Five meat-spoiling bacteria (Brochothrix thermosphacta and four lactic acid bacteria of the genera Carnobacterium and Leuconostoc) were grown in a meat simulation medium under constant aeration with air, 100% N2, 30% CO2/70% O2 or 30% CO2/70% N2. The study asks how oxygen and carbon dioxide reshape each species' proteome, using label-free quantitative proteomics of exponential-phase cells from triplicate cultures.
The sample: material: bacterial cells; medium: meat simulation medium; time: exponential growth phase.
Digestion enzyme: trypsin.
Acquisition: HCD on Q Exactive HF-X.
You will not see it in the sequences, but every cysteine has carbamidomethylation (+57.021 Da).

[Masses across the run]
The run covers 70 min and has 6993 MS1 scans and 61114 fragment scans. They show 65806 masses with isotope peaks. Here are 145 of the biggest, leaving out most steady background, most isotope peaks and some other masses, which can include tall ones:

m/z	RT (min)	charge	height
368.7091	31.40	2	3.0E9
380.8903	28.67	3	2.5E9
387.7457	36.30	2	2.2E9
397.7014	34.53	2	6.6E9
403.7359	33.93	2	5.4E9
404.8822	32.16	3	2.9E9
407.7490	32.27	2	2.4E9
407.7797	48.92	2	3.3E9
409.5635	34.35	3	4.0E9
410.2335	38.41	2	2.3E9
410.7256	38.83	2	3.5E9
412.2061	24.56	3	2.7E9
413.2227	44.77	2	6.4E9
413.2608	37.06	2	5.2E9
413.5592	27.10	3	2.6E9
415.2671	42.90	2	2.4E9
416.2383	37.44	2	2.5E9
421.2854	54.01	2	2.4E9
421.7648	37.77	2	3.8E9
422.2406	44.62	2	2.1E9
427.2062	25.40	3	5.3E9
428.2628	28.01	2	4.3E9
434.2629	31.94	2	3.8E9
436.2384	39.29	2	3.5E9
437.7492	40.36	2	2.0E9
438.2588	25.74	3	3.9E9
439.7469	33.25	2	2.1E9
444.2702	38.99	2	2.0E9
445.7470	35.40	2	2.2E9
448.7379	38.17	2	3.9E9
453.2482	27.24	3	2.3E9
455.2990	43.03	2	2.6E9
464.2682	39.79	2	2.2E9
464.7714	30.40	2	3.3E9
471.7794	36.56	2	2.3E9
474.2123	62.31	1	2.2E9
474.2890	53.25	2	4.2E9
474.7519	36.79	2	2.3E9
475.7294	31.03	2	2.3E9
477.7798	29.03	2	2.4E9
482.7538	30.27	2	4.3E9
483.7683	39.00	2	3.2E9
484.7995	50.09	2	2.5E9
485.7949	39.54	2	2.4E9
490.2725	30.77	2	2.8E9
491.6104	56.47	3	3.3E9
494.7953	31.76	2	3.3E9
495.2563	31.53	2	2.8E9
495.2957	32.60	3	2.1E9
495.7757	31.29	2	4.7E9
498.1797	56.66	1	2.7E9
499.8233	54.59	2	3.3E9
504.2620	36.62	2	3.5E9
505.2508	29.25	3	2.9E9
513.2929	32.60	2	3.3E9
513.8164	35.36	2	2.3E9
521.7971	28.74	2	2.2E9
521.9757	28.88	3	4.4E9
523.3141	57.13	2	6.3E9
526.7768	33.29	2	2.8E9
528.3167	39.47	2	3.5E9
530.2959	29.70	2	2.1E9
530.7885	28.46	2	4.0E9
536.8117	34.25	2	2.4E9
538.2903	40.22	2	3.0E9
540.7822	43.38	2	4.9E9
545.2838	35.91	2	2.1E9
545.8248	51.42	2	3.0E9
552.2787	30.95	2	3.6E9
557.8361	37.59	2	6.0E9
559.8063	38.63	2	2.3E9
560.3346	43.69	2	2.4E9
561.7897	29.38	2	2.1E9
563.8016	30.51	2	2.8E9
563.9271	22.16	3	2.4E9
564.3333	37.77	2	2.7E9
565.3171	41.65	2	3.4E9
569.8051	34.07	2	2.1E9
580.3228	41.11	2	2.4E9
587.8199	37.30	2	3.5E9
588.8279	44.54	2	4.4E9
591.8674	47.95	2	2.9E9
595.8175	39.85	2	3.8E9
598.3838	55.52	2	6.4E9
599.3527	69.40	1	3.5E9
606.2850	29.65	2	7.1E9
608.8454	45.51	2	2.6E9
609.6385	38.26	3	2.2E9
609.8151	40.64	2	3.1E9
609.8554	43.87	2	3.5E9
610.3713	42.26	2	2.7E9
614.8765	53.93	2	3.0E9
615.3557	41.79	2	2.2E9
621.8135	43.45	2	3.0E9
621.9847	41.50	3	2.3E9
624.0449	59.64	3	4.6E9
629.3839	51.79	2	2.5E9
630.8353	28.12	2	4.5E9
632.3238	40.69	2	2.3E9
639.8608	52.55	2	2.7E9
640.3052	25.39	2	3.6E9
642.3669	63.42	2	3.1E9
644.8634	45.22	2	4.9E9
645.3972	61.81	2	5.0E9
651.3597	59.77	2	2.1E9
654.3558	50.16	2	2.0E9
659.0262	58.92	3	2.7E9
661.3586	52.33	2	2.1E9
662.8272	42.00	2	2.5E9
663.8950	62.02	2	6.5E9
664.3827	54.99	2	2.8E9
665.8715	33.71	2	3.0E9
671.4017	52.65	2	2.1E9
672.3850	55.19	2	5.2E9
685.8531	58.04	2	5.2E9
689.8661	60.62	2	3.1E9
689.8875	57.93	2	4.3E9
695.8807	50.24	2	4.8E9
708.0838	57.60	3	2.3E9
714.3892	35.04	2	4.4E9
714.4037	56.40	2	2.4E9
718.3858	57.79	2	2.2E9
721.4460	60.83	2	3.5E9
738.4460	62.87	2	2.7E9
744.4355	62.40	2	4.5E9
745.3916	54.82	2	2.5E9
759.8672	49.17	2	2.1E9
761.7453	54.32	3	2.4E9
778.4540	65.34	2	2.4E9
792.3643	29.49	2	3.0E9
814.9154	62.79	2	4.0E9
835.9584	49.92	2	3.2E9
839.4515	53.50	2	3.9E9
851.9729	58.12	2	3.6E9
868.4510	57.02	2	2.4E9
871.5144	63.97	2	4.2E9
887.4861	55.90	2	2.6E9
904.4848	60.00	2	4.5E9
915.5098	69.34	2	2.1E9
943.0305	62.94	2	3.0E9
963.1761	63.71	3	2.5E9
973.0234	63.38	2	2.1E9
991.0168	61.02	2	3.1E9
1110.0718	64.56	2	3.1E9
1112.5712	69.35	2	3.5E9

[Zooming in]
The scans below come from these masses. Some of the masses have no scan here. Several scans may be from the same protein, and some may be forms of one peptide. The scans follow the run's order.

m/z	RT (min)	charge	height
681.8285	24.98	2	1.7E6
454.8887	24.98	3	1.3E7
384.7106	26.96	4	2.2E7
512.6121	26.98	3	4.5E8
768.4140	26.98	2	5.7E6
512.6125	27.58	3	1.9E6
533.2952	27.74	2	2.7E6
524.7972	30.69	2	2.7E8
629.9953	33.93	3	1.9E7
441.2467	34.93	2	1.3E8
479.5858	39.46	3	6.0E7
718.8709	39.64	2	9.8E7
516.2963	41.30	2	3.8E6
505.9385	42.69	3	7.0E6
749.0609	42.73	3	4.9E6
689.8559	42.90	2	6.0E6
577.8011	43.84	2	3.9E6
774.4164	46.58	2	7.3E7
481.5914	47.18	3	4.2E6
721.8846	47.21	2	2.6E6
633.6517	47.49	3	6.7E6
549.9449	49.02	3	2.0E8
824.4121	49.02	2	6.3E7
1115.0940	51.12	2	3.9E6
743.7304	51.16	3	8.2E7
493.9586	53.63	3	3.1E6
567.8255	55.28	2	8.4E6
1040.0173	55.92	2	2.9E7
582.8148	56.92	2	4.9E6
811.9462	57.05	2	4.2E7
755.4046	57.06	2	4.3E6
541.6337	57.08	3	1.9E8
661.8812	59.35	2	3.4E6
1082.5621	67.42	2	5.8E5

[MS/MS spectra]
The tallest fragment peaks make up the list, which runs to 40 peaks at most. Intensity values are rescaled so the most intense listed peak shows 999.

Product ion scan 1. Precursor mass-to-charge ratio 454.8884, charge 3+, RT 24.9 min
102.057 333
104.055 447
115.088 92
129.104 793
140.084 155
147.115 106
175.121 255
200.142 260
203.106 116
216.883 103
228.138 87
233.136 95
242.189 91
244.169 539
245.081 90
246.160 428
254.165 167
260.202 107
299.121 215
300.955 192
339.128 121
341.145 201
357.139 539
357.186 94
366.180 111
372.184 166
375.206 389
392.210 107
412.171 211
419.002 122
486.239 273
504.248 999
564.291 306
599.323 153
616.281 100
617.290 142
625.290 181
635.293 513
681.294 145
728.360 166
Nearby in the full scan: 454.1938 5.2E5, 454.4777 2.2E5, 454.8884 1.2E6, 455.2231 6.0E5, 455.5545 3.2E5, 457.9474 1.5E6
Proposed peptide: LKNQDEMEEAR
Match confidence: 0.99
From: NYN domain-containing protein (MX635_08780, A0AAW8RBN6)
Annotated peaks: y1 = 175.121; y2 = 246.160; y3 = 375.206; y4 = 504.248; y5 = 635.293; y10^2 = 625.290; b2 = 242.189; b5 = 599.323; b6 = 728.360; y3-H2O = 357.186; y4-H2O = 486.239; y5-H2O = 617.290; y10-H2O^2 = 616.281; internal-DE = 245.081; E immonium = 102.057; M immonium = 104.055

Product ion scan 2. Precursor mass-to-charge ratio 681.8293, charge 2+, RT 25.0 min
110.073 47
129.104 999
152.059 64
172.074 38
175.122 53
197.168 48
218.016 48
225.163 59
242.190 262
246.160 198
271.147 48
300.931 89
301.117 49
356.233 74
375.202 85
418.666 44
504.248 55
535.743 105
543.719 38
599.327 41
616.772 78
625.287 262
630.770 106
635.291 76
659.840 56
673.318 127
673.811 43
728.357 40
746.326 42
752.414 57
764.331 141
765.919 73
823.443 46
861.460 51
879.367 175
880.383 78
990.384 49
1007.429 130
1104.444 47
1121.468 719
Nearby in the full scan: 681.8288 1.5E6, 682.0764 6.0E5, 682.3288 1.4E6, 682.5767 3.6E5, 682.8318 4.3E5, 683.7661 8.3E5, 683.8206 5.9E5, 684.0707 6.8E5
The same neutral mass as scan 1, at another charge and at about the same time. Shared peaks include that scan's b2, b5, y1, y2, y3, y4, y5 and y10^2.
Proposed peptide: LKNQDEMEEAR
Match confidence: 0.99
From: NYN domain-containing protein (MX635_08780, A0AAW8RBN6)
Annotated peaks: y1 = 175.122; y2 = 246.160; y3 = 375.202; y4 = 504.248; y5 = 635.291; y6 = 764.331; y7 = 879.367; y8 = 1007.429; y9 = 1121.468; y10^2 = 625.287; b2 = 242.190; b3 = 356.233; b5 = 599.327; y6-H2O = 746.326; y9-NH3 = 1104.444; y10-NH3^2 = 616.772; b2-NH3 = 225.163; precursor-NH3^2 = 673.318

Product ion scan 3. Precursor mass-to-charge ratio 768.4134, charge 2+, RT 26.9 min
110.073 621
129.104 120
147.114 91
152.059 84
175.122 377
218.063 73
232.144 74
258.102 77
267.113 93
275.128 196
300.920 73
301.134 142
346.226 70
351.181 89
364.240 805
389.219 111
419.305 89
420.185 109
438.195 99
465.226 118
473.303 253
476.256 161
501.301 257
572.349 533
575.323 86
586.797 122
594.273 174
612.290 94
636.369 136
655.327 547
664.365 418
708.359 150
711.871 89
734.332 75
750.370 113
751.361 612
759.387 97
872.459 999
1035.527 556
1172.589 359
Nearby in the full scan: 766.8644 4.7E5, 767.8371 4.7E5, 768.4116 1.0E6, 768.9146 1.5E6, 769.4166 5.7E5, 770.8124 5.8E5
Proposed peptide: ILHHYPAEVSGGQK
Match confidence: 0.99
From: ABC transporter ATP-binding protein (CKN69_11400, A0A2R8A104)
Annotated peaks: y1 = 147.114; y4 = 389.219; y5 = 476.256; y6 = 575.323; y9 = 872.459; y10 = 1035.527; y11 = 1172.589; y11^2 = 586.797; y12^2 = 655.327; y13^2 = 711.871; b3 = 364.240; b4 = 501.301; b5 = 664.365; y1-H2O = 129.104; b3-H2O = 346.226; a4 = 473.303; a5 = 636.369; internal-HH = 275.128; internal-HY = 301.134; internal-HHY = 438.195; H immonium = 110.073

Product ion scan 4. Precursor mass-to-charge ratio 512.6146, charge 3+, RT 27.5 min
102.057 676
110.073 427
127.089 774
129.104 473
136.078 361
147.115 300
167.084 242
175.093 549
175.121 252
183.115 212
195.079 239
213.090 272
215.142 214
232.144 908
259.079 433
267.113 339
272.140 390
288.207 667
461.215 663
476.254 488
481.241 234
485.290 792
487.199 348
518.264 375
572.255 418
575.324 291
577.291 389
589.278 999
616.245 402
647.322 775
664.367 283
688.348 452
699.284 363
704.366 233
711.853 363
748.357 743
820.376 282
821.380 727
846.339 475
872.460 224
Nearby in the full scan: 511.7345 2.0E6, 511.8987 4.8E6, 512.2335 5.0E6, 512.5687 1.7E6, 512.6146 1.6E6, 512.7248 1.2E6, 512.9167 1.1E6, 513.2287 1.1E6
Same neutral mass as scan 3, at another charge. Shared peaks include scan 3's b5, y1, y5, y6 and y9.
Proposed peptide: ILHHYPAEVSGGQK
Match confidence: 0.90
From: ABC transporter ATP-binding protein (CKN69_11400, A0A2R8A104)
Annotated peaks: y1 = 147.115; y5 = 476.254; y6 = 575.324; y7 = 704.366; y9 = 872.460; y10^2 = 518.264; b5 = 664.367; y1-H2O = 129.104; E immonium = 102.057; H immonium = 110.073; Y immonium = 136.078

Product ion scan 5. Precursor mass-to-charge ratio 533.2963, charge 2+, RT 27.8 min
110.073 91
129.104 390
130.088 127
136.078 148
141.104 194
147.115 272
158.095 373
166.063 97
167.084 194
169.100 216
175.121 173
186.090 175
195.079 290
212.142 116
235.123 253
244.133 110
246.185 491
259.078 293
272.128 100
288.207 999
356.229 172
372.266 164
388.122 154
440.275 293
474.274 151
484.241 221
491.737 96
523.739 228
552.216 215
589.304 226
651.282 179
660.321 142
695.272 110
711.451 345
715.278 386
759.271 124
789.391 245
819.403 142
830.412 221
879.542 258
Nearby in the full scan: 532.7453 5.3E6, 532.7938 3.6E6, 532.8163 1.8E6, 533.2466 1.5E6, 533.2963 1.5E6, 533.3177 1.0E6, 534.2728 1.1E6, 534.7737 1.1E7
Proposed peptide: no confident match

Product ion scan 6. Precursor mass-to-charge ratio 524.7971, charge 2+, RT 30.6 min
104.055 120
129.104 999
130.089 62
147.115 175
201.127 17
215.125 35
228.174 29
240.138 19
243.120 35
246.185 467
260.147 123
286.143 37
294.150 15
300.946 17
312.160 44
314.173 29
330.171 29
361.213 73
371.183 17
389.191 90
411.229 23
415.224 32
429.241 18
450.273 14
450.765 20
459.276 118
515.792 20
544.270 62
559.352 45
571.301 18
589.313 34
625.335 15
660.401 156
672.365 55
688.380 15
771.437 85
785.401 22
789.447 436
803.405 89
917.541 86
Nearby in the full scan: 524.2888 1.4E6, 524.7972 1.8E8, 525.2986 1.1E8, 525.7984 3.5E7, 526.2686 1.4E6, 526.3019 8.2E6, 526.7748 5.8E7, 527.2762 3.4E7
Proposed peptide: MKETVVDVK
Match confidence: 0.99
From: ABC transporter ATP-binding protein (CKN69_11400, A0A2R8A104)
Annotated peaks: y1 = 147.115; y2 = 246.185; y3 = 361.213; y5 = 559.352; y6 = 660.401; y7 = 789.447; y8 = 917.541; y8^2 = 459.276; b2 = 260.147; b3 = 389.191; b5 = 589.313; b6 = 688.380; b7 = 803.405; y1-H2O = 129.104; y1-NH3 = 130.089; y2-H2O = 228.174; y7-H2O = 771.437; y8-H2O^2 = 450.273; y8-NH3^2 = 450.765; b2-NH3 = 243.120; b3-H2O = 371.183; b5-H2O = 571.301; b7-H2O = 785.401; precursor-H2O^2 = 515.792; internal-TV = 201.127; internal-ETV-H2O = 312.160; internal-VVD = 314.173; internal-ETV = 330.171; internal-TVVD = 415.224; internal-ETVV = 429.241; M immonium = 104.055

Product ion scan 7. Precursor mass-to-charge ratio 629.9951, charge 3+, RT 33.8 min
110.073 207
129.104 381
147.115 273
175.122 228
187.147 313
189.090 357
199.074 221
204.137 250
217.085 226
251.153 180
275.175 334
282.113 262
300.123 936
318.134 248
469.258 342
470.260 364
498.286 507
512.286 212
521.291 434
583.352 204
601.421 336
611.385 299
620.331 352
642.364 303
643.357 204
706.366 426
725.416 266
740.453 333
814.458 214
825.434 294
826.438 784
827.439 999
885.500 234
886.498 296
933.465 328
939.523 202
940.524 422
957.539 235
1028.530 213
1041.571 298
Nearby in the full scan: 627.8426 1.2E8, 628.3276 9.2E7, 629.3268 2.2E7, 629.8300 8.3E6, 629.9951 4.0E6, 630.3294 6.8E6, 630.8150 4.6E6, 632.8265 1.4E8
Proposed peptide: RVNQLNTEDSDVELQK
Match confidence: 0.90
From: ATP-dependent Clp protease ATP-binding subunit ClpX (clpX, A0A2R7ZZM6)
Annotated peaks: y1 = 147.115; y2 = 275.175; y8 = 933.465; b4 = 498.286; b6 = 725.416; y1-H2O = 129.104; b8-H2O^2 = 469.258

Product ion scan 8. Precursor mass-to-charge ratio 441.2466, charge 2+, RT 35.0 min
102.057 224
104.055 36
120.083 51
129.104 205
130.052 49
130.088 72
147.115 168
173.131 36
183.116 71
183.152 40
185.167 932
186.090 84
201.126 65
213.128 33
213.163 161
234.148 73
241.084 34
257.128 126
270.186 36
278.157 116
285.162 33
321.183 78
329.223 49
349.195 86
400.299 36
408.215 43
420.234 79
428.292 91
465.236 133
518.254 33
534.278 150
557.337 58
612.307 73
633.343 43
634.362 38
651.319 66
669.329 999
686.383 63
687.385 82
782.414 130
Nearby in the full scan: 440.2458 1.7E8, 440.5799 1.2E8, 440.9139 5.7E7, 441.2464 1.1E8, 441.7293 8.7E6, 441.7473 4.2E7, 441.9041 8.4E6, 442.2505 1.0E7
Proposed peptide: VIGFGSSSK
Match confidence: 0.99
From: ATP-dependent Clp protease ATP-binding subunit ClpX (clpX, A0A2R7ZZM6)
Annotated peaks: y1 = 147.115; y2 = 234.148; y3 = 321.183; y4 = 408.215; y5 = 465.236; y6 = 612.307; y7 = 669.329; y8 = 782.414; b2 = 213.163; b3 = 270.186; y1-H2O = 129.104; y1-NH3 = 130.088; y7-H2O = 651.319; a2 = 185.167; F immonium = 120.083
Another precursor seems to contribute: KVTVEEVNAAMK (3+, m/z 440.25): y2 = 278.157; b3 = 329.223; y3 = 349.195; y4 = 420.234; b4 = 428.292; y5 = 534.278; b5 = 557.337; y6 = 633.343; b6 = 686.383

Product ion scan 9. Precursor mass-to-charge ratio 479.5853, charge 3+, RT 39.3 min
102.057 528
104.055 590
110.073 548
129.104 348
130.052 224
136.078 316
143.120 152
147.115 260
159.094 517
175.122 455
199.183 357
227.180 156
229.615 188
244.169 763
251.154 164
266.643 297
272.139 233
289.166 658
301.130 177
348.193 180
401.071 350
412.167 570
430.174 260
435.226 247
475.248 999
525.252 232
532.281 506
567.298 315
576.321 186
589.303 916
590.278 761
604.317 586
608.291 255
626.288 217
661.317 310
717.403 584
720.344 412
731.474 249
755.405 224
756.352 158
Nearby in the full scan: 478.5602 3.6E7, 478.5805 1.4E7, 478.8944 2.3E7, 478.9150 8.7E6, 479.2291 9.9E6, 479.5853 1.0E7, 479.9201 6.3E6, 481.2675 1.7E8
Proposed peptide: KGDFVGIMGPSGSGK
Match confidence: 0.99
From: ABC transporter ATP-binding protein (CKN69_11400, A0A2R8A104)
Annotated peaks: y1 = 147.115; y4 = 348.193; y5 = 435.226; y6 = 532.281; y6^2 = 266.643; y7 = 589.303; y8 = 720.344; b6 = 604.317; b7 = 717.403; y1-H2O = 129.104; a6 = 576.321; M immonium = 104.055

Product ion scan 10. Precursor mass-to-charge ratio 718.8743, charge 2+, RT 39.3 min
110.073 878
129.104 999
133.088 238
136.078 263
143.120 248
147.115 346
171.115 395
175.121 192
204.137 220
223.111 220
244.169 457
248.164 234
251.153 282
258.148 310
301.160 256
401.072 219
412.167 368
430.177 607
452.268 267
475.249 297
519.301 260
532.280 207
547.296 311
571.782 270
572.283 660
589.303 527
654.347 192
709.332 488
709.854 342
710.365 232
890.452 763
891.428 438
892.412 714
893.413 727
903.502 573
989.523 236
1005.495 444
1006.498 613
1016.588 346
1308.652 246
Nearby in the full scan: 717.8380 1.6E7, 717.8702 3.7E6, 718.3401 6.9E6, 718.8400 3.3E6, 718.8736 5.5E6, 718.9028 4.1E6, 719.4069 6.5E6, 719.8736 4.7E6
Same neutral mass as scan 9, at another charge and at about the same time. Recurring here: scan 9's y1, y6 and y7.
Proposed peptide: KGDFVGIMGPSGSGK
Match confidence: 0.90
From: ABC transporter ATP-binding protein (CKN69_11400, A0A2R8A104)
Annotated peaks: y1 = 147.115; y2 = 204.137; y6 = 532.280; y7 = 589.303; y10 = 890.452; y11 = 989.523; y14 = 1308.652; b5 = 547.296; y1-H2O = 129.104; a5 = 519.301; precursor-NH3^2 = 710.365

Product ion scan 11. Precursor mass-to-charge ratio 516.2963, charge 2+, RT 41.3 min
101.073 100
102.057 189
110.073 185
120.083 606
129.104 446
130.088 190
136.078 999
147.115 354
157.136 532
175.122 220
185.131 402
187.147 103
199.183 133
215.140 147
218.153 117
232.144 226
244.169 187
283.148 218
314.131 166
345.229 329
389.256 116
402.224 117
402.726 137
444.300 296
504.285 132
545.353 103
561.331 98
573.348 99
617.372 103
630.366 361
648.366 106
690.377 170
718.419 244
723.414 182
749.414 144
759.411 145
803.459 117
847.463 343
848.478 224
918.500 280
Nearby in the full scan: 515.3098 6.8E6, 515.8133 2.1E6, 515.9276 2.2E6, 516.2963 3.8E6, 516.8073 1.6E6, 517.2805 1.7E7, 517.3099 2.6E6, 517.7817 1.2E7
Proposed peptide: IAETLDITR
Match confidence: 0.99
From: ABC transporter ATP-binding protein (CKN69_11400, A0A2R8A104)
Annotated peaks: y1 = 175.122; y3 = 389.256; y4 = 504.285; y5 = 617.372; y6 = 718.419; y7 = 847.463; y8 = 918.500; b2 = 185.131; a2 = 157.136; E immonium = 102.057
Another precursor seems to contribute: KLGFVGGQEGEVIGR (3+, m/z 515.96): y2 = 232.144; y3 = 345.229; y4 = 444.300; b5 = 545.353; y5 = 573.348; y6 = 630.366; y7 = 759.411

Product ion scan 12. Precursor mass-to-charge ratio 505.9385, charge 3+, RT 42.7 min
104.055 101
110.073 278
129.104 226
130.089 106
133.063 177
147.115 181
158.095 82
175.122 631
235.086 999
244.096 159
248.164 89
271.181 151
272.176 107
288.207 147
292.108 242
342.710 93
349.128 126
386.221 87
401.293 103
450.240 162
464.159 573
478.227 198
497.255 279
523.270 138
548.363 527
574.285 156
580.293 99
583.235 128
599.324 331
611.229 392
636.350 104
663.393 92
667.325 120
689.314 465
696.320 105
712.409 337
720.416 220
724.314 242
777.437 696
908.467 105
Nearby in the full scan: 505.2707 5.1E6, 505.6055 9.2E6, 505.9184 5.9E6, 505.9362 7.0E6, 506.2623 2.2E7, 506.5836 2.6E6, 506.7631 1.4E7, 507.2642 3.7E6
Proposed peptide: DQLLHQLSNYQR as its M+1 isotope
Match confidence: 0.99
From: NYN domain-containing protein (MX635_08780, A0AAW8RBN6)
Annotated peaks: y1 = 175.122; y4 = 580.293; y5 = 667.325; y7 = 908.467; y8^2 = 523.270; y10^2 = 636.350; b2 = 244.096; y1-NH3 = 158.095; H immonium = 110.073

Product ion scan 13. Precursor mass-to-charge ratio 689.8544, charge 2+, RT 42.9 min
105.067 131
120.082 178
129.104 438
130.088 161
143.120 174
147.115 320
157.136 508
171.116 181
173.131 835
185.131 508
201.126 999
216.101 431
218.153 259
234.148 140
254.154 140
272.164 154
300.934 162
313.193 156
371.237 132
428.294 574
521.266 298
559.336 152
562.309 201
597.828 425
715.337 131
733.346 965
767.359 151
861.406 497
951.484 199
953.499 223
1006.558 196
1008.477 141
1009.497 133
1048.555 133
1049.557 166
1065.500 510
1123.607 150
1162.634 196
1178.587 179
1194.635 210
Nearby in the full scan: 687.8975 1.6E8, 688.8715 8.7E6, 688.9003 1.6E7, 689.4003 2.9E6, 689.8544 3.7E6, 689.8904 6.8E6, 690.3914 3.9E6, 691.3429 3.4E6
Proposed peptide: none found

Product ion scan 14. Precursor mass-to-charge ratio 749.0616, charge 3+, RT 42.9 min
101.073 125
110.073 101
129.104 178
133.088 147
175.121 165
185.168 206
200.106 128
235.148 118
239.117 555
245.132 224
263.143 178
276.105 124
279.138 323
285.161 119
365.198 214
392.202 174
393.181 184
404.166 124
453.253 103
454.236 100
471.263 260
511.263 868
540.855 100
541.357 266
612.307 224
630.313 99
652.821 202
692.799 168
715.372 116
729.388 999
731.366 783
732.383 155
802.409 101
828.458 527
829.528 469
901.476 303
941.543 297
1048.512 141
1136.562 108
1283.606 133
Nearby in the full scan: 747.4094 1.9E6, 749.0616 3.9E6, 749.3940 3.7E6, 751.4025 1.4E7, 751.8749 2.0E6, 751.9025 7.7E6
Proposed peptide: KLDETQSVM[+15.9949]QQIVPEDLQK
Match confidence: 0.90
From: ATP-dependent Clp protease ATP-binding subunit ClpX (clpX, A0A2R7ZZM6)
Annotated peaks: y6 = 729.388; y6^2 = 365.198; y7 = 828.458; y8 = 941.543; b6 = 715.372; b7 = 802.409; b8 = 901.476; b9 = 1048.512; b11^2 = 652.821; y1-H2O = 129.104; internal-M[+15.9949]QQ = 404.166; Q immonium = 101.073

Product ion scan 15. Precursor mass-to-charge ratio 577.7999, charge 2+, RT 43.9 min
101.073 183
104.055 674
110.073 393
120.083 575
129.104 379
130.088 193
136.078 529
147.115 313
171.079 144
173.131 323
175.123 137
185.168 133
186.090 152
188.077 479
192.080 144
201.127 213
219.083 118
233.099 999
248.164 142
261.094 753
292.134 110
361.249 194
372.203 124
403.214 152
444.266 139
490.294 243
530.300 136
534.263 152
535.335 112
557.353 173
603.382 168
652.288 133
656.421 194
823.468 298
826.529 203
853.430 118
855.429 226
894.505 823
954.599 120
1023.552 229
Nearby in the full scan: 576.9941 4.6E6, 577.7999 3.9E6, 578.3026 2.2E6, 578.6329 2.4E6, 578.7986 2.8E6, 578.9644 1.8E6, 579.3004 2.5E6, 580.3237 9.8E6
Proposed peptide: MEAGYIELTK
Match confidence: 0.99
From: histidine kinase (CKN69_10500, A0A7Z8G4S0)
Annotated peaks: y1 = 147.115; y2 = 248.164; y3 = 361.249; y4 = 490.294; y5 = 603.382; y7 = 823.468; y8 = 894.505; y9 = 1023.552; b2 = 261.094; y1-H2O = 129.104; y1-NH3 = 130.088; a2 = 233.099; internal-AGY = 292.134; M immonium = 104.055; Y immonium = 136.078
Another precursor seems to contribute: TVQGLVIAPTR (2+, m/z 577.86): y1 = 175.123; b2 = 201.127; y4 = 444.266; y5 = 557.353; y6 = 656.421; y8 = 826.529

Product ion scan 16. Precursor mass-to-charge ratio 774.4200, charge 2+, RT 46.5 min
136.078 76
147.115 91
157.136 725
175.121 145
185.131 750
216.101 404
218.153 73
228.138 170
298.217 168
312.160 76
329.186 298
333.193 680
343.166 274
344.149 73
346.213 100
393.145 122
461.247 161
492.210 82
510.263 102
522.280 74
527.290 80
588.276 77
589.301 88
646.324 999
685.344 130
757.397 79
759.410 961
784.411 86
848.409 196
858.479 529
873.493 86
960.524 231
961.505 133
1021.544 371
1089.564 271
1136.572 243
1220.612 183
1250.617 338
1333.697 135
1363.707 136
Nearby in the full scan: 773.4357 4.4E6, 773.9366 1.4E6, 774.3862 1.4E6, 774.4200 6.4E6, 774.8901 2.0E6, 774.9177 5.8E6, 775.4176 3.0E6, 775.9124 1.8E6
Proposed peptide: AILNDYVIGQDQAK
Match confidence: 0.99
From: ATP-dependent Clp protease ATP-binding subunit ClpX (clpX, A0A2R7ZZM6)
Annotated peaks: y1 = 147.115; y2 = 218.153; y3 = 346.213; y4 = 461.247; y5 = 589.301; y6 = 646.324; y7 = 759.410; y8 = 858.479; y9 = 1021.544; y10 = 1136.572; y11 = 1250.617; y12 = 1363.707; b2 = 185.131; b3 = 298.217; b5 = 527.290; y3-NH3 = 329.186; b5-NH3 = 510.263; a2 = 157.136; internal-LN = 228.138; internal-LND = 343.166; internal-NDY = 393.145; Y immonium = 136.078
Another precursor seems to contribute: SQLMESITNEQLR (2+, m/z 774.90): y1 = 175.121; b2 = 216.101; y7 = 873.493; y8 = 960.524; y9 = 1089.564; y10 = 1220.612; y11 = 1333.697

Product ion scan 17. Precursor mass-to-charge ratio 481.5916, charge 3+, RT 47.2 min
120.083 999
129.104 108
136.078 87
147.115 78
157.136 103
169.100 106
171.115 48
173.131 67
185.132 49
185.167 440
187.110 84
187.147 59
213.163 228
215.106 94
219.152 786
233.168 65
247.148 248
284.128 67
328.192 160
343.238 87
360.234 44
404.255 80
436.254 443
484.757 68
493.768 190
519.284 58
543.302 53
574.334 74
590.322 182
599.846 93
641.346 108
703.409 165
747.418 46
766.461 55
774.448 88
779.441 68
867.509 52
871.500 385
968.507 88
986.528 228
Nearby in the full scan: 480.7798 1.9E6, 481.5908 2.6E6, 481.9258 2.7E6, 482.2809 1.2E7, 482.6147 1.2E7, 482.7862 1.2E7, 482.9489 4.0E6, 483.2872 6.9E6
Proposed peptide: VDFINNVSHELR
Match confidence: 0.90
From: histidine kinase (CKN69_10500, A0A7Z8G4S0)
Annotated peaks: y5 = 641.346; y8 = 968.507; y8^2 = 484.757; b2 = 215.106; a2 = 187.110; F immonium = 120.083

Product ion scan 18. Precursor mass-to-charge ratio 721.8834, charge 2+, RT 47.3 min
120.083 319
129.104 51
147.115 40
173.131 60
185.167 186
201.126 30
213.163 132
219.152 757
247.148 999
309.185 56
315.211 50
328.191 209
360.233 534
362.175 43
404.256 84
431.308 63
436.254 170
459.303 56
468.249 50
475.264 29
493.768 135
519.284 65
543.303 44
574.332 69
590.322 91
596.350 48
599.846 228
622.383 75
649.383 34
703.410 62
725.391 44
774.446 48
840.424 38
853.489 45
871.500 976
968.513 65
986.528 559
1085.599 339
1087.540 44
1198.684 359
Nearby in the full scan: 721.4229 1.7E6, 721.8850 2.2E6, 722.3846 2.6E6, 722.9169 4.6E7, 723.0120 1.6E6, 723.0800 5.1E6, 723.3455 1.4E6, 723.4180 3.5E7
Proposed peptide: VDFINNVSHELR
Match confidence: 0.60
From: histidine kinase (CKN69_10500, A0A7Z8G4S0), if the peptide is right
Annotated peaks: b3 = 362.175; b4 = 475.264; F immonium = 120.083

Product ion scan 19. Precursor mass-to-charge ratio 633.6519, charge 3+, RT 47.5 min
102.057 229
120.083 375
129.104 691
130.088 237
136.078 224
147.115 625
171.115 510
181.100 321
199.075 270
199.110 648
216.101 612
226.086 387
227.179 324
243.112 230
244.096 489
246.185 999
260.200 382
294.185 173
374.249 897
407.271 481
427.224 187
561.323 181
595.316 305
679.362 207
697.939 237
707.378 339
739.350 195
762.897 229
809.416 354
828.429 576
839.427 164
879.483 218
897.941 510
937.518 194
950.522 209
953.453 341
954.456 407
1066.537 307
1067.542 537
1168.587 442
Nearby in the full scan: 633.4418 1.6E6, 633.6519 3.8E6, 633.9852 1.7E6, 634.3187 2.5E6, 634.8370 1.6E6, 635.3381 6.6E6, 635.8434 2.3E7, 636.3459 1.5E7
Proposed peptide: NENQYEALKDVSFDVK
Match confidence: 0.99
From: ABC transporter ATP-binding protein (CKN69_11400, A0A2R8A104)
Annotated peaks: y1 = 147.115; y2 = 246.185; y5 = 595.316; y7 = 809.416; y8 = 937.518; y10^2 = 561.323; y12^2 = 707.378; y14^2 = 828.429; b2 = 244.096; y1-H2O = 129.104; y1-NH3 = 130.088; y13-NH3^2 = 762.897; b2-H2O = 226.086; a2 = 216.101; internal-NQ = 243.112; E immonium = 102.057; F immonium = 120.083; Y immonium = 136.078

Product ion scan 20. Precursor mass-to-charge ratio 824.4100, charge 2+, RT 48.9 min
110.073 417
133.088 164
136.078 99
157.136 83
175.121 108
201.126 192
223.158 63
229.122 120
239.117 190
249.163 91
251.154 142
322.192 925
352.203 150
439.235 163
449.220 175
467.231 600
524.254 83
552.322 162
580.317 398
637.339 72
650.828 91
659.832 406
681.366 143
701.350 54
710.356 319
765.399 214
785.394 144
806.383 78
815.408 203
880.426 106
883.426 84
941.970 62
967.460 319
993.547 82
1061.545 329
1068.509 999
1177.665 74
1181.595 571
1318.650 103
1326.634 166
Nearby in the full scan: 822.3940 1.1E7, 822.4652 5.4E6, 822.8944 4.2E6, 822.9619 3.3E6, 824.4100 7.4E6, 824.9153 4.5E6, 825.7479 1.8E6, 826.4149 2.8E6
Proposed peptide: DITHLTSDQLSDFR
Match confidence: 0.90
From: ABC transporter ATP-binding protein (CKN69_11400, A0A2R8A104)
Annotated peaks: y1 = 175.121; y2 = 322.192; y4 = 524.254; y5 = 637.339; y6 = 765.399; y7 = 880.426; y8 = 967.460; y9 = 1068.509; y10 = 1181.595; y11 = 1318.650; y11^2 = 659.832; y12^2 = 710.356; b2 = 229.122; b4 = 467.231; b5 = 580.317; b6 = 681.366; b8 = 883.426; b12 = 1326.634; y11-H2O^2 = 650.828; y12-H2O^2 = 701.350; b4-H2O = 449.220; a2 = 201.126; a4 = 439.235; a5 = 552.322; precursor-H2O^2 = 815.408; internal-HL-CO = 223.158; internal-TH = 239.117; internal-HL = 251.154; internal-ITH = 352.203; H immonium = 110.073

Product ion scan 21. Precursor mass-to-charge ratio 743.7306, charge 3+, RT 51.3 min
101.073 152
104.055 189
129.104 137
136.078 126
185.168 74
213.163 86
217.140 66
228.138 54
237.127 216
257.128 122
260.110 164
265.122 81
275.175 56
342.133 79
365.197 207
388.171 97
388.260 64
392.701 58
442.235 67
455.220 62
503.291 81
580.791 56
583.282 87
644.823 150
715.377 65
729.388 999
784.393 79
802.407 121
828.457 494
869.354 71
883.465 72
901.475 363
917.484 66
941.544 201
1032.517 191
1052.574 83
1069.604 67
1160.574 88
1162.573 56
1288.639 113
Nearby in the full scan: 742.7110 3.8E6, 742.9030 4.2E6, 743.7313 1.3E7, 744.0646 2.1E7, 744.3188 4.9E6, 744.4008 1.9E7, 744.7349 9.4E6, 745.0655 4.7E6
Compared with scan 14, this peptide measures about 15.99 Da lighter. Shared peaks include scan 14's b6, b7, b8, y6, y6^2, y7 and y8. Moved by the same mass, divided by the ion's charge: scan 14's b9 to 1032.517, b11^2 to 644.823.
Proposed peptide: KLDETQSVMQQIVPEDLQK
Match confidence: 0.99
From: ATP-dependent Clp protease ATP-binding subunit ClpX (clpX, A0A2R7ZZM6)
Annotated peaks: y2 = 275.175; y3 = 388.260; y4 = 503.291; y6 = 729.388; y6^2 = 365.197; y7 = 828.457; y8 = 941.544; y9 = 1069.604; b6 = 715.377; b7 = 802.407; b8 = 901.475; b9 = 1032.517; b10 = 1160.574; b10^2 = 580.791; b11 = 1288.639; b11^2 = 644.823; y1-H2O = 129.104; y9-NH3 = 1052.574; b7-H2O = 784.393; b7-H2O^2 = 392.701; b8-H2O = 883.465; b8-H2O^2 = 442.235; internal-IV-CO = 185.168; internal-IV = 213.163; internal-QQ = 257.128; internal-MQ = 260.110; internal-PED = 342.133; internal-MQQ = 388.171; internal-PEDL = 455.220; internal-PEDLQ = 583.282; Q immonium = 101.073; M immonium = 104.055

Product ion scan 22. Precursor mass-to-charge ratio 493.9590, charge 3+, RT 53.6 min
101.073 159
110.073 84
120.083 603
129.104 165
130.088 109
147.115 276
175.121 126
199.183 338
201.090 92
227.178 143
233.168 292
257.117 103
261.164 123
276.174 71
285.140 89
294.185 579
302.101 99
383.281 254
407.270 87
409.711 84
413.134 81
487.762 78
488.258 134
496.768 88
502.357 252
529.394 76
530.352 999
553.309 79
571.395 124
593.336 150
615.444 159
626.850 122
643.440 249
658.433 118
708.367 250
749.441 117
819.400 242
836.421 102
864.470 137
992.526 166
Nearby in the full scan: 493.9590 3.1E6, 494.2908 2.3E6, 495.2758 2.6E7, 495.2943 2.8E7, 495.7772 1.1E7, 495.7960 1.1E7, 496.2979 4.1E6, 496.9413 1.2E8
Proposed peptide: RILFIQDGEIFK as its M+1 isotope
Match confidence: 0.99
From: ABC transporter ATP-binding protein (CKN69_11400, A0A2R8A104)
Annotated peaks: y1 = 147.115; y2 = 294.185; y3 = 407.270; y5 = 593.336; y6 = 708.367; y7 = 836.421; b3 = 383.281; b4 = 530.352; b5 = 643.440; y1-H2O = 129.104; y1-NH3 = 130.088; y2-H2O = 276.174; y7-NH3 = 819.400; y7-H2O^2 = 409.711; a4 = 502.357; a5 = 615.444; internal-IL-CO = 199.183; internal-IL = 227.178; internal-LF-CO = 233.168; internal-LF = 261.164; internal-DGE = 302.101; Q immonium = 101.073; F immonium = 120.083

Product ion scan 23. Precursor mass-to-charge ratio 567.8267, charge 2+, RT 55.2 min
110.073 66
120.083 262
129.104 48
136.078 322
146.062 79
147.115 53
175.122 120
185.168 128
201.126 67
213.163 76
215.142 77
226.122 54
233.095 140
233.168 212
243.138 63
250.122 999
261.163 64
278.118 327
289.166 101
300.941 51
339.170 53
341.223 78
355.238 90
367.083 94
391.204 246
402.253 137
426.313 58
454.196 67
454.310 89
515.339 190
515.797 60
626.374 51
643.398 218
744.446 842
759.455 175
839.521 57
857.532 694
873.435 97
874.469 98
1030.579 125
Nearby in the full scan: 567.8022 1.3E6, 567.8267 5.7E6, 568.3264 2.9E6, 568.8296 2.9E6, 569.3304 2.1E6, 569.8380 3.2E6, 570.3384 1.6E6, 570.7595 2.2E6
Proposed peptide: NYLTQLLNR
Match confidence: 0.99
From: histidine kinase (CKN69_10500, A0A7Z8G4S0)
Annotated peaks: y1 = 175.122; y2 = 289.166; y3 = 402.253; y4 = 515.339; y5 = 643.398; y6 = 744.446; y7 = 857.532; b2 = 278.118; b3 = 391.204; y5-NH3 = 626.374; y7-H2O = 839.521; a2 = 250.122; internal-LT = 215.142; internal-LLN = 341.223; internal-QLL = 355.238; Y immonium = 136.078

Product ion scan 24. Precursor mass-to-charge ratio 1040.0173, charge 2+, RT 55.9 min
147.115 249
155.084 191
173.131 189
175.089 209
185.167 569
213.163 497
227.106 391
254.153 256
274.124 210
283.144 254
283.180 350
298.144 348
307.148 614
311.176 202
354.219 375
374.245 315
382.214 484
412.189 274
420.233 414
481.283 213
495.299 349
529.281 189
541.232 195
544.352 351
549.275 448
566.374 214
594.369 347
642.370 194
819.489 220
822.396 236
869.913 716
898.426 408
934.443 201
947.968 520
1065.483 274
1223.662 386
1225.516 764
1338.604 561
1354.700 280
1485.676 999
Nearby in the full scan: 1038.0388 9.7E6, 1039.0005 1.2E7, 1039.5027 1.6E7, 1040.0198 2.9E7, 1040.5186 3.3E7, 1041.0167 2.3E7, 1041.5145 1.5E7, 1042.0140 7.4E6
Proposed peptide: IVAGPGVFICNECIELCK
Match confidence: 0.90
From: ATP-dependent Clp protease ATP-binding subunit ClpX (clpX, A0A2R7ZZM6)
Annotated peaks: y1 = 147.115; y2 = 307.148; y3 = 420.233; y4 = 549.275; y6 = 822.396; y8 = 1065.483; y9 = 1225.516; y10 = 1338.604; y11 = 1485.676; y14^2 = 869.913; y15^2 = 898.426; b2 = 213.163; b6 = 495.299; b7 = 594.369; a2 = 185.167; a7 = 566.374; internal-GP = 155.084; internal-PGV = 254.153; internal-IC = 274.124; internal-GPGV = 311.176
Another precursor seems to contribute: ANPEANEMFQEFQGIQVK (2+, m/z 1040.51): b3 = 283.144; y3 = 374.245; b4 = 412.189; y5 = 544.352; y7 = 819.489; y10 = 1223.662; y11 = 1354.700

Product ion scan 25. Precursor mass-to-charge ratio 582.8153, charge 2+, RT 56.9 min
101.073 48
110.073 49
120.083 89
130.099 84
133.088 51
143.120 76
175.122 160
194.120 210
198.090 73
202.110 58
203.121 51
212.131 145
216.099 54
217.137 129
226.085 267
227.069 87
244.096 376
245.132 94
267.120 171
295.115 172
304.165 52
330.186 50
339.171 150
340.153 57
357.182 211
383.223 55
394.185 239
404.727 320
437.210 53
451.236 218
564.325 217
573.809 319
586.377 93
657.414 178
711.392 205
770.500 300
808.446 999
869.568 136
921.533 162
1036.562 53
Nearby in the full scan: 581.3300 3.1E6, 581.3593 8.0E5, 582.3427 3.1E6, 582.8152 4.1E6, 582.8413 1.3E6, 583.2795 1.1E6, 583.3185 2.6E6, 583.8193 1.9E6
Proposed peptide: QDLPFIFER
Match confidence: 0.99
From: histidine kinase (CKN69_10500, A0A7Z8G4S0)
Annotated peaks: y1 = 175.122; y2 = 304.165; y3 = 451.236; y4 = 564.325; y5 = 711.392; y6 = 808.446; y6^2 = 404.727; y7 = 921.533; y8 = 1036.562; b2 = 244.096; b3 = 357.182; b2-H2O = 226.085; b2-NH3 = 227.069; b3-H2O = 339.171; b3-NH3 = 340.153; b4-NH3 = 437.210; a1 = 101.073; a2 = 216.099; precursor-H2O^2 = 573.809; internal-PF-CO = 217.137; internal-PF = 245.132; F immonium = 120.083

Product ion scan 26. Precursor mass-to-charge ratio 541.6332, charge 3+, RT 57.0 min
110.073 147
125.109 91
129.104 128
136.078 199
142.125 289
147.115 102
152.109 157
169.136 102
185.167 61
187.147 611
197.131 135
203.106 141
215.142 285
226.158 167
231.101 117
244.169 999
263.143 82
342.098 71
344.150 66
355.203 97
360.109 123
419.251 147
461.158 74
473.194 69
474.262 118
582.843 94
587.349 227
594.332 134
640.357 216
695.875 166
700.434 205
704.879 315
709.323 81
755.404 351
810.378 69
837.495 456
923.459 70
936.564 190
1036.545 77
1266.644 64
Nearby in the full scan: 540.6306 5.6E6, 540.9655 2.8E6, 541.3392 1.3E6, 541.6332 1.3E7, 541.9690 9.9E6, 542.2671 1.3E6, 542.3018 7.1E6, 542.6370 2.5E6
Proposed peptide: LTEDDLVHILTEPK
Match confidence: 0.99
From: ATP-dependent Clp protease ATP-binding subunit ClpX (clpX, A0A2R7ZZM6)
Annotated peaks: y1 = 147.115; y2 = 244.169; y4 = 474.262; y5 = 587.349; y6 = 700.434; y7 = 837.495; y7^2 = 419.251; y8 = 936.564; y10^2 = 582.843; y11^2 = 640.357; y12^2 = 704.879; y13^2 = 755.404; b2 = 215.142; b8 = 923.459; b9 = 1036.545; y1-H2O = 129.104; y2-H2O = 226.158; y3-H2O = 355.203; y12-H2O^2 = 695.875; b2-H2O = 197.131; a2 = 187.147; internal-TE-CO = 203.106; internal-TE = 231.101; internal-EDD-H2O = 342.098; internal-DDL = 344.150; internal-EDD = 360.109; internal-TEDD = 461.158; internal-EDDL = 473.194; H immonium = 110.073

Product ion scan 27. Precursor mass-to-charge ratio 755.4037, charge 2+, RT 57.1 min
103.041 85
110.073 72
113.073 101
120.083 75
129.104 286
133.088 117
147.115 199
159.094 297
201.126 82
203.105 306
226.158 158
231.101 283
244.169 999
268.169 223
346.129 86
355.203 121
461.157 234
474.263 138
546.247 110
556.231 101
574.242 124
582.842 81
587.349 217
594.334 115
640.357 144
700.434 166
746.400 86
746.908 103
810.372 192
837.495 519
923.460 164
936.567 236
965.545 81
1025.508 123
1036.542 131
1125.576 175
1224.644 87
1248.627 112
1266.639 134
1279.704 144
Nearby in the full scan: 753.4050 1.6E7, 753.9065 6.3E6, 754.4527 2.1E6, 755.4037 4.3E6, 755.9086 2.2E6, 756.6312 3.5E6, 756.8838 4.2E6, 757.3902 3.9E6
Against scan 26, the neutral mass is about 113.08 Da lighter. The two peak together, so the shorter may have broken off the longer in the ion source. The peaks in common include scan 26's y2, y4, y5, y6, y7, y8, y10^2 and y11^2. Shifted by that mass: that scan's b8 to 810.372 (b7 here), b9 to 923.460 (b8 here).
Proposed peptide: TEDDLVHILTEPK
Match confidence: 0.99
From: ATP-dependent Clp protease ATP-binding subunit ClpX (clpX, A0A2R7ZZM6)
Annotated peaks: y1 = 147.115; y2 = 244.169; y4 = 474.263; y5 = 587.349; y6 = 700.434; y7 = 837.495; y8 = 936.567; y10^2 = 582.842; y11 = 1279.704; y11^2 = 640.357; b2 = 231.101; b3 = 346.129; b4 = 461.157; b5 = 574.242; b7 = 810.372; b8 = 923.460; b9 = 1036.542; b11 = 1266.639; y1-H2O = 129.104; y2-H2O = 226.158; y3-H2O = 355.203; b5-H2O = 556.231; b11-H2O = 1248.627; a2 = 203.105; a5 = 546.247; precursor-H2O^2 = 746.400; H immonium = 110.073; precursor-H2O^2 iso1 = 746.908

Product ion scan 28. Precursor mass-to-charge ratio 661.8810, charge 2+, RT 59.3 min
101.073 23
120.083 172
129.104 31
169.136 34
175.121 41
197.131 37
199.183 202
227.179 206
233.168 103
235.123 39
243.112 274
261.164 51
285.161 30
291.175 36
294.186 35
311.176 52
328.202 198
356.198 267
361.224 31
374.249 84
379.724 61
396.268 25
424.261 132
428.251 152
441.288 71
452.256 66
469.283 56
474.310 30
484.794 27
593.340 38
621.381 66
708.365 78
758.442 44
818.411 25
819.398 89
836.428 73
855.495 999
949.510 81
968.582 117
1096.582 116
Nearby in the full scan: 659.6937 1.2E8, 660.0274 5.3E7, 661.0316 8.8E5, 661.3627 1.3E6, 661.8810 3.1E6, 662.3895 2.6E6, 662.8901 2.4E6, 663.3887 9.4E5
Proposed peptide: ILFIQDGEIFK
Match confidence: 0.99
From: ABC transporter ATP-binding protein (CKN69_11400, A0A2R8A104)
Annotated peaks: y2 = 294.186; y5 = 593.340; y6 = 708.365; y7 = 836.428; y8 = 949.510; y9 = 1096.582; b2 = 227.179; b3 = 374.249; y1-H2O = 129.104; y7-H2O = 818.411; y7-NH3 = 819.398; a2 = 199.183; Q immonium = 101.073; F immonium = 120.083

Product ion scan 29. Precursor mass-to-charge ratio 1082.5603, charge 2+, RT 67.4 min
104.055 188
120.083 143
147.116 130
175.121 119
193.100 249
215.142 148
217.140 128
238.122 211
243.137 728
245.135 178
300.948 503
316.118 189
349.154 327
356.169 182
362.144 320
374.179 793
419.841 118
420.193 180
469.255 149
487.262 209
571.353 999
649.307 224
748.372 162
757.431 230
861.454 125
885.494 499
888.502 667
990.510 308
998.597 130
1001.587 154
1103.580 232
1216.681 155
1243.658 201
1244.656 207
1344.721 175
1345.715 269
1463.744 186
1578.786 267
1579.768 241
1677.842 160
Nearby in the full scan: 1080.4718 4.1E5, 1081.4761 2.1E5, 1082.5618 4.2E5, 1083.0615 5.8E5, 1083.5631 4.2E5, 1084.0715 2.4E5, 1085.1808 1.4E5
Proposed peptide: ELMIVDGYNMIGAWPDLVK
Match confidence: 0.99
From: a variant or close relative of NYN domain-containing protein (MX635_08780, A0AAW8RBN6)
Annotated peaks: y1 = 147.116; y5 = 571.353; y6 = 757.431; y8 = 885.494; y9 = 998.597; y11 = 1243.658; y13 = 1463.744; y14 = 1578.786; y15 = 1677.842; b2 = 243.137; b3 = 374.179; b4 = 487.262; b3-H2O = 356.169; b4-H2O = 469.255; a2 = 215.142; internal-LM-CO = 217.140; internal-LM = 245.135; M immonium = 104.055; y11 iso1 = 1244.656

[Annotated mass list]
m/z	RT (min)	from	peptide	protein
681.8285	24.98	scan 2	LKNQDEMEEAR	NYN domain-containing protein (A0AAW8RBN6)
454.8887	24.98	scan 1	LKNQDEMEEAR	NYN domain-containing protein (A0AAW8RBN6)
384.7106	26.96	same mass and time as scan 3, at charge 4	ILHHYPAEVSGGQK	ABC transporter ATP-binding protein (A0A2R8A104)
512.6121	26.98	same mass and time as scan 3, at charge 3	ILHHYPAEVSGGQK	ABC transporter ATP-binding protein (A0A2R8A104)
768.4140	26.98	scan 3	ILHHYPAEVSGGQK	ABC transporter ATP-binding protein (A0A2R8A104)
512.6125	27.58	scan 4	ILHHYPAEVSGGQK	ABC transporter ATP-binding protein (A0A2R8A104)
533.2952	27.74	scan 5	not assigned	-
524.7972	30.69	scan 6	MKETVVDVK	ABC transporter ATP-binding protein (A0A2R8A104)
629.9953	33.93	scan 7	RVNQLNTEDSDVELQK	clpX
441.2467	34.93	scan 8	VIGFGSSSK	clpX
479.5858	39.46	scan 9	KGDFVGIMGPSGSGK	ABC transporter ATP-binding protein (A0A2R8A104)
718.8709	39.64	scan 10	KGDFVGIMGPSGSGK	ABC transporter ATP-binding protein (A0A2R8A104)
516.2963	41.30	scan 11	IAETLDITR	ABC transporter ATP-binding protein (A0A2R8A104)
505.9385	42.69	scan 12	DQLLHQLSNYQR as its M+1 isotope	NYN domain-containing protein (A0AAW8RBN6)
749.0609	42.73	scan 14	KLDETQSVM[+15.9949]QQIVPEDLQK	clpX
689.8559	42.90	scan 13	not assigned	-
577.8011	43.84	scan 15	MEAGYIELTK	histidine kinase (A0A7Z8G4S0)
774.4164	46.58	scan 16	AILNDYVIGQDQAK	clpX
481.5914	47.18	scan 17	VDFINNVSHELR	histidine kinase (A0A7Z8G4S0)
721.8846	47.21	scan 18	VDFINNVSHELR (uncertain)	histidine kinase (A0A7Z8G4S0), if the peptide is right
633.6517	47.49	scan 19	NENQYEALKDVSFDVK	ABC transporter ATP-binding protein (A0A2R8A104)
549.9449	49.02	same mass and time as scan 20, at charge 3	DITHLTSDQLSDFR	ABC transporter ATP-binding protein (A0A2R8A104)
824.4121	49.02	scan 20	DITHLTSDQLSDFR	ABC transporter ATP-binding protein (A0A2R8A104)
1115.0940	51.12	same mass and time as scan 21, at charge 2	KLDETQSVMQQIVPEDLQK	clpX
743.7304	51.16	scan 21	KLDETQSVMQQIVPEDLQK	clpX
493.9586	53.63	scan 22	RILFIQDGEIFK as its M+1 isotope	ABC transporter ATP-binding protein (A0A2R8A104)
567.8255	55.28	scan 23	NYLTQLLNR	histidine kinase (A0A7Z8G4S0)
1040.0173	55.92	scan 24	IVAGPGVFICNECIELCK	clpX
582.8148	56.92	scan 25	QDLPFIFER	histidine kinase (A0A7Z8G4S0)
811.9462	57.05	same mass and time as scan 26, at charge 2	LTEDDLVHILTEPK	clpX
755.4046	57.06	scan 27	TEDDLVHILTEPK	clpX
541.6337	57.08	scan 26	LTEDDLVHILTEPK	clpX
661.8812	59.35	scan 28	ILFIQDGEIFK	ABC transporter ATP-binding protein (A0A2R8A104)
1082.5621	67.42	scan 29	ELMIVDGYNMIGAWPDLVK	a variant or close relative of NYN domain-containing protein (A0AAW8RBN6)

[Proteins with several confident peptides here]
- Scans 1, 2, 12 and 29: 3 peptides of NYN domain-containing protein (MX635_08780, A0AAW8RBN6) or of its close relatives.
- Scans 3, 4, 6, 9, 10, 11, 19, 20, 22 and 28: 8 peptides of ABC transporter ATP-binding protein (CKN69_11400, A0A2R8A104). These scans cover residues 1-9, 19-49, 73-86, 130-152 and 215-226 of its 252 residues.
- Scans 7, 8, 14, 16, 21, 24, 26 and 27: 7 peptides of ATP-dependent Clp protease ATP-binding subunit ClpX (clpX, A0A2R7ZZM6). These scans cover residues 26-43, 69-82, 95-110, 264-291 and 311-324 of its 415 residues.
- Scans 15, 17, 23 and 25: 4 peptides of histidine kinase (CKN69_10500, A0A7Z8G4S0). These scans cover residues 102-110, 367-378, 429-438 and 537-545 of its 607 residues. Scan 18 may belong here too.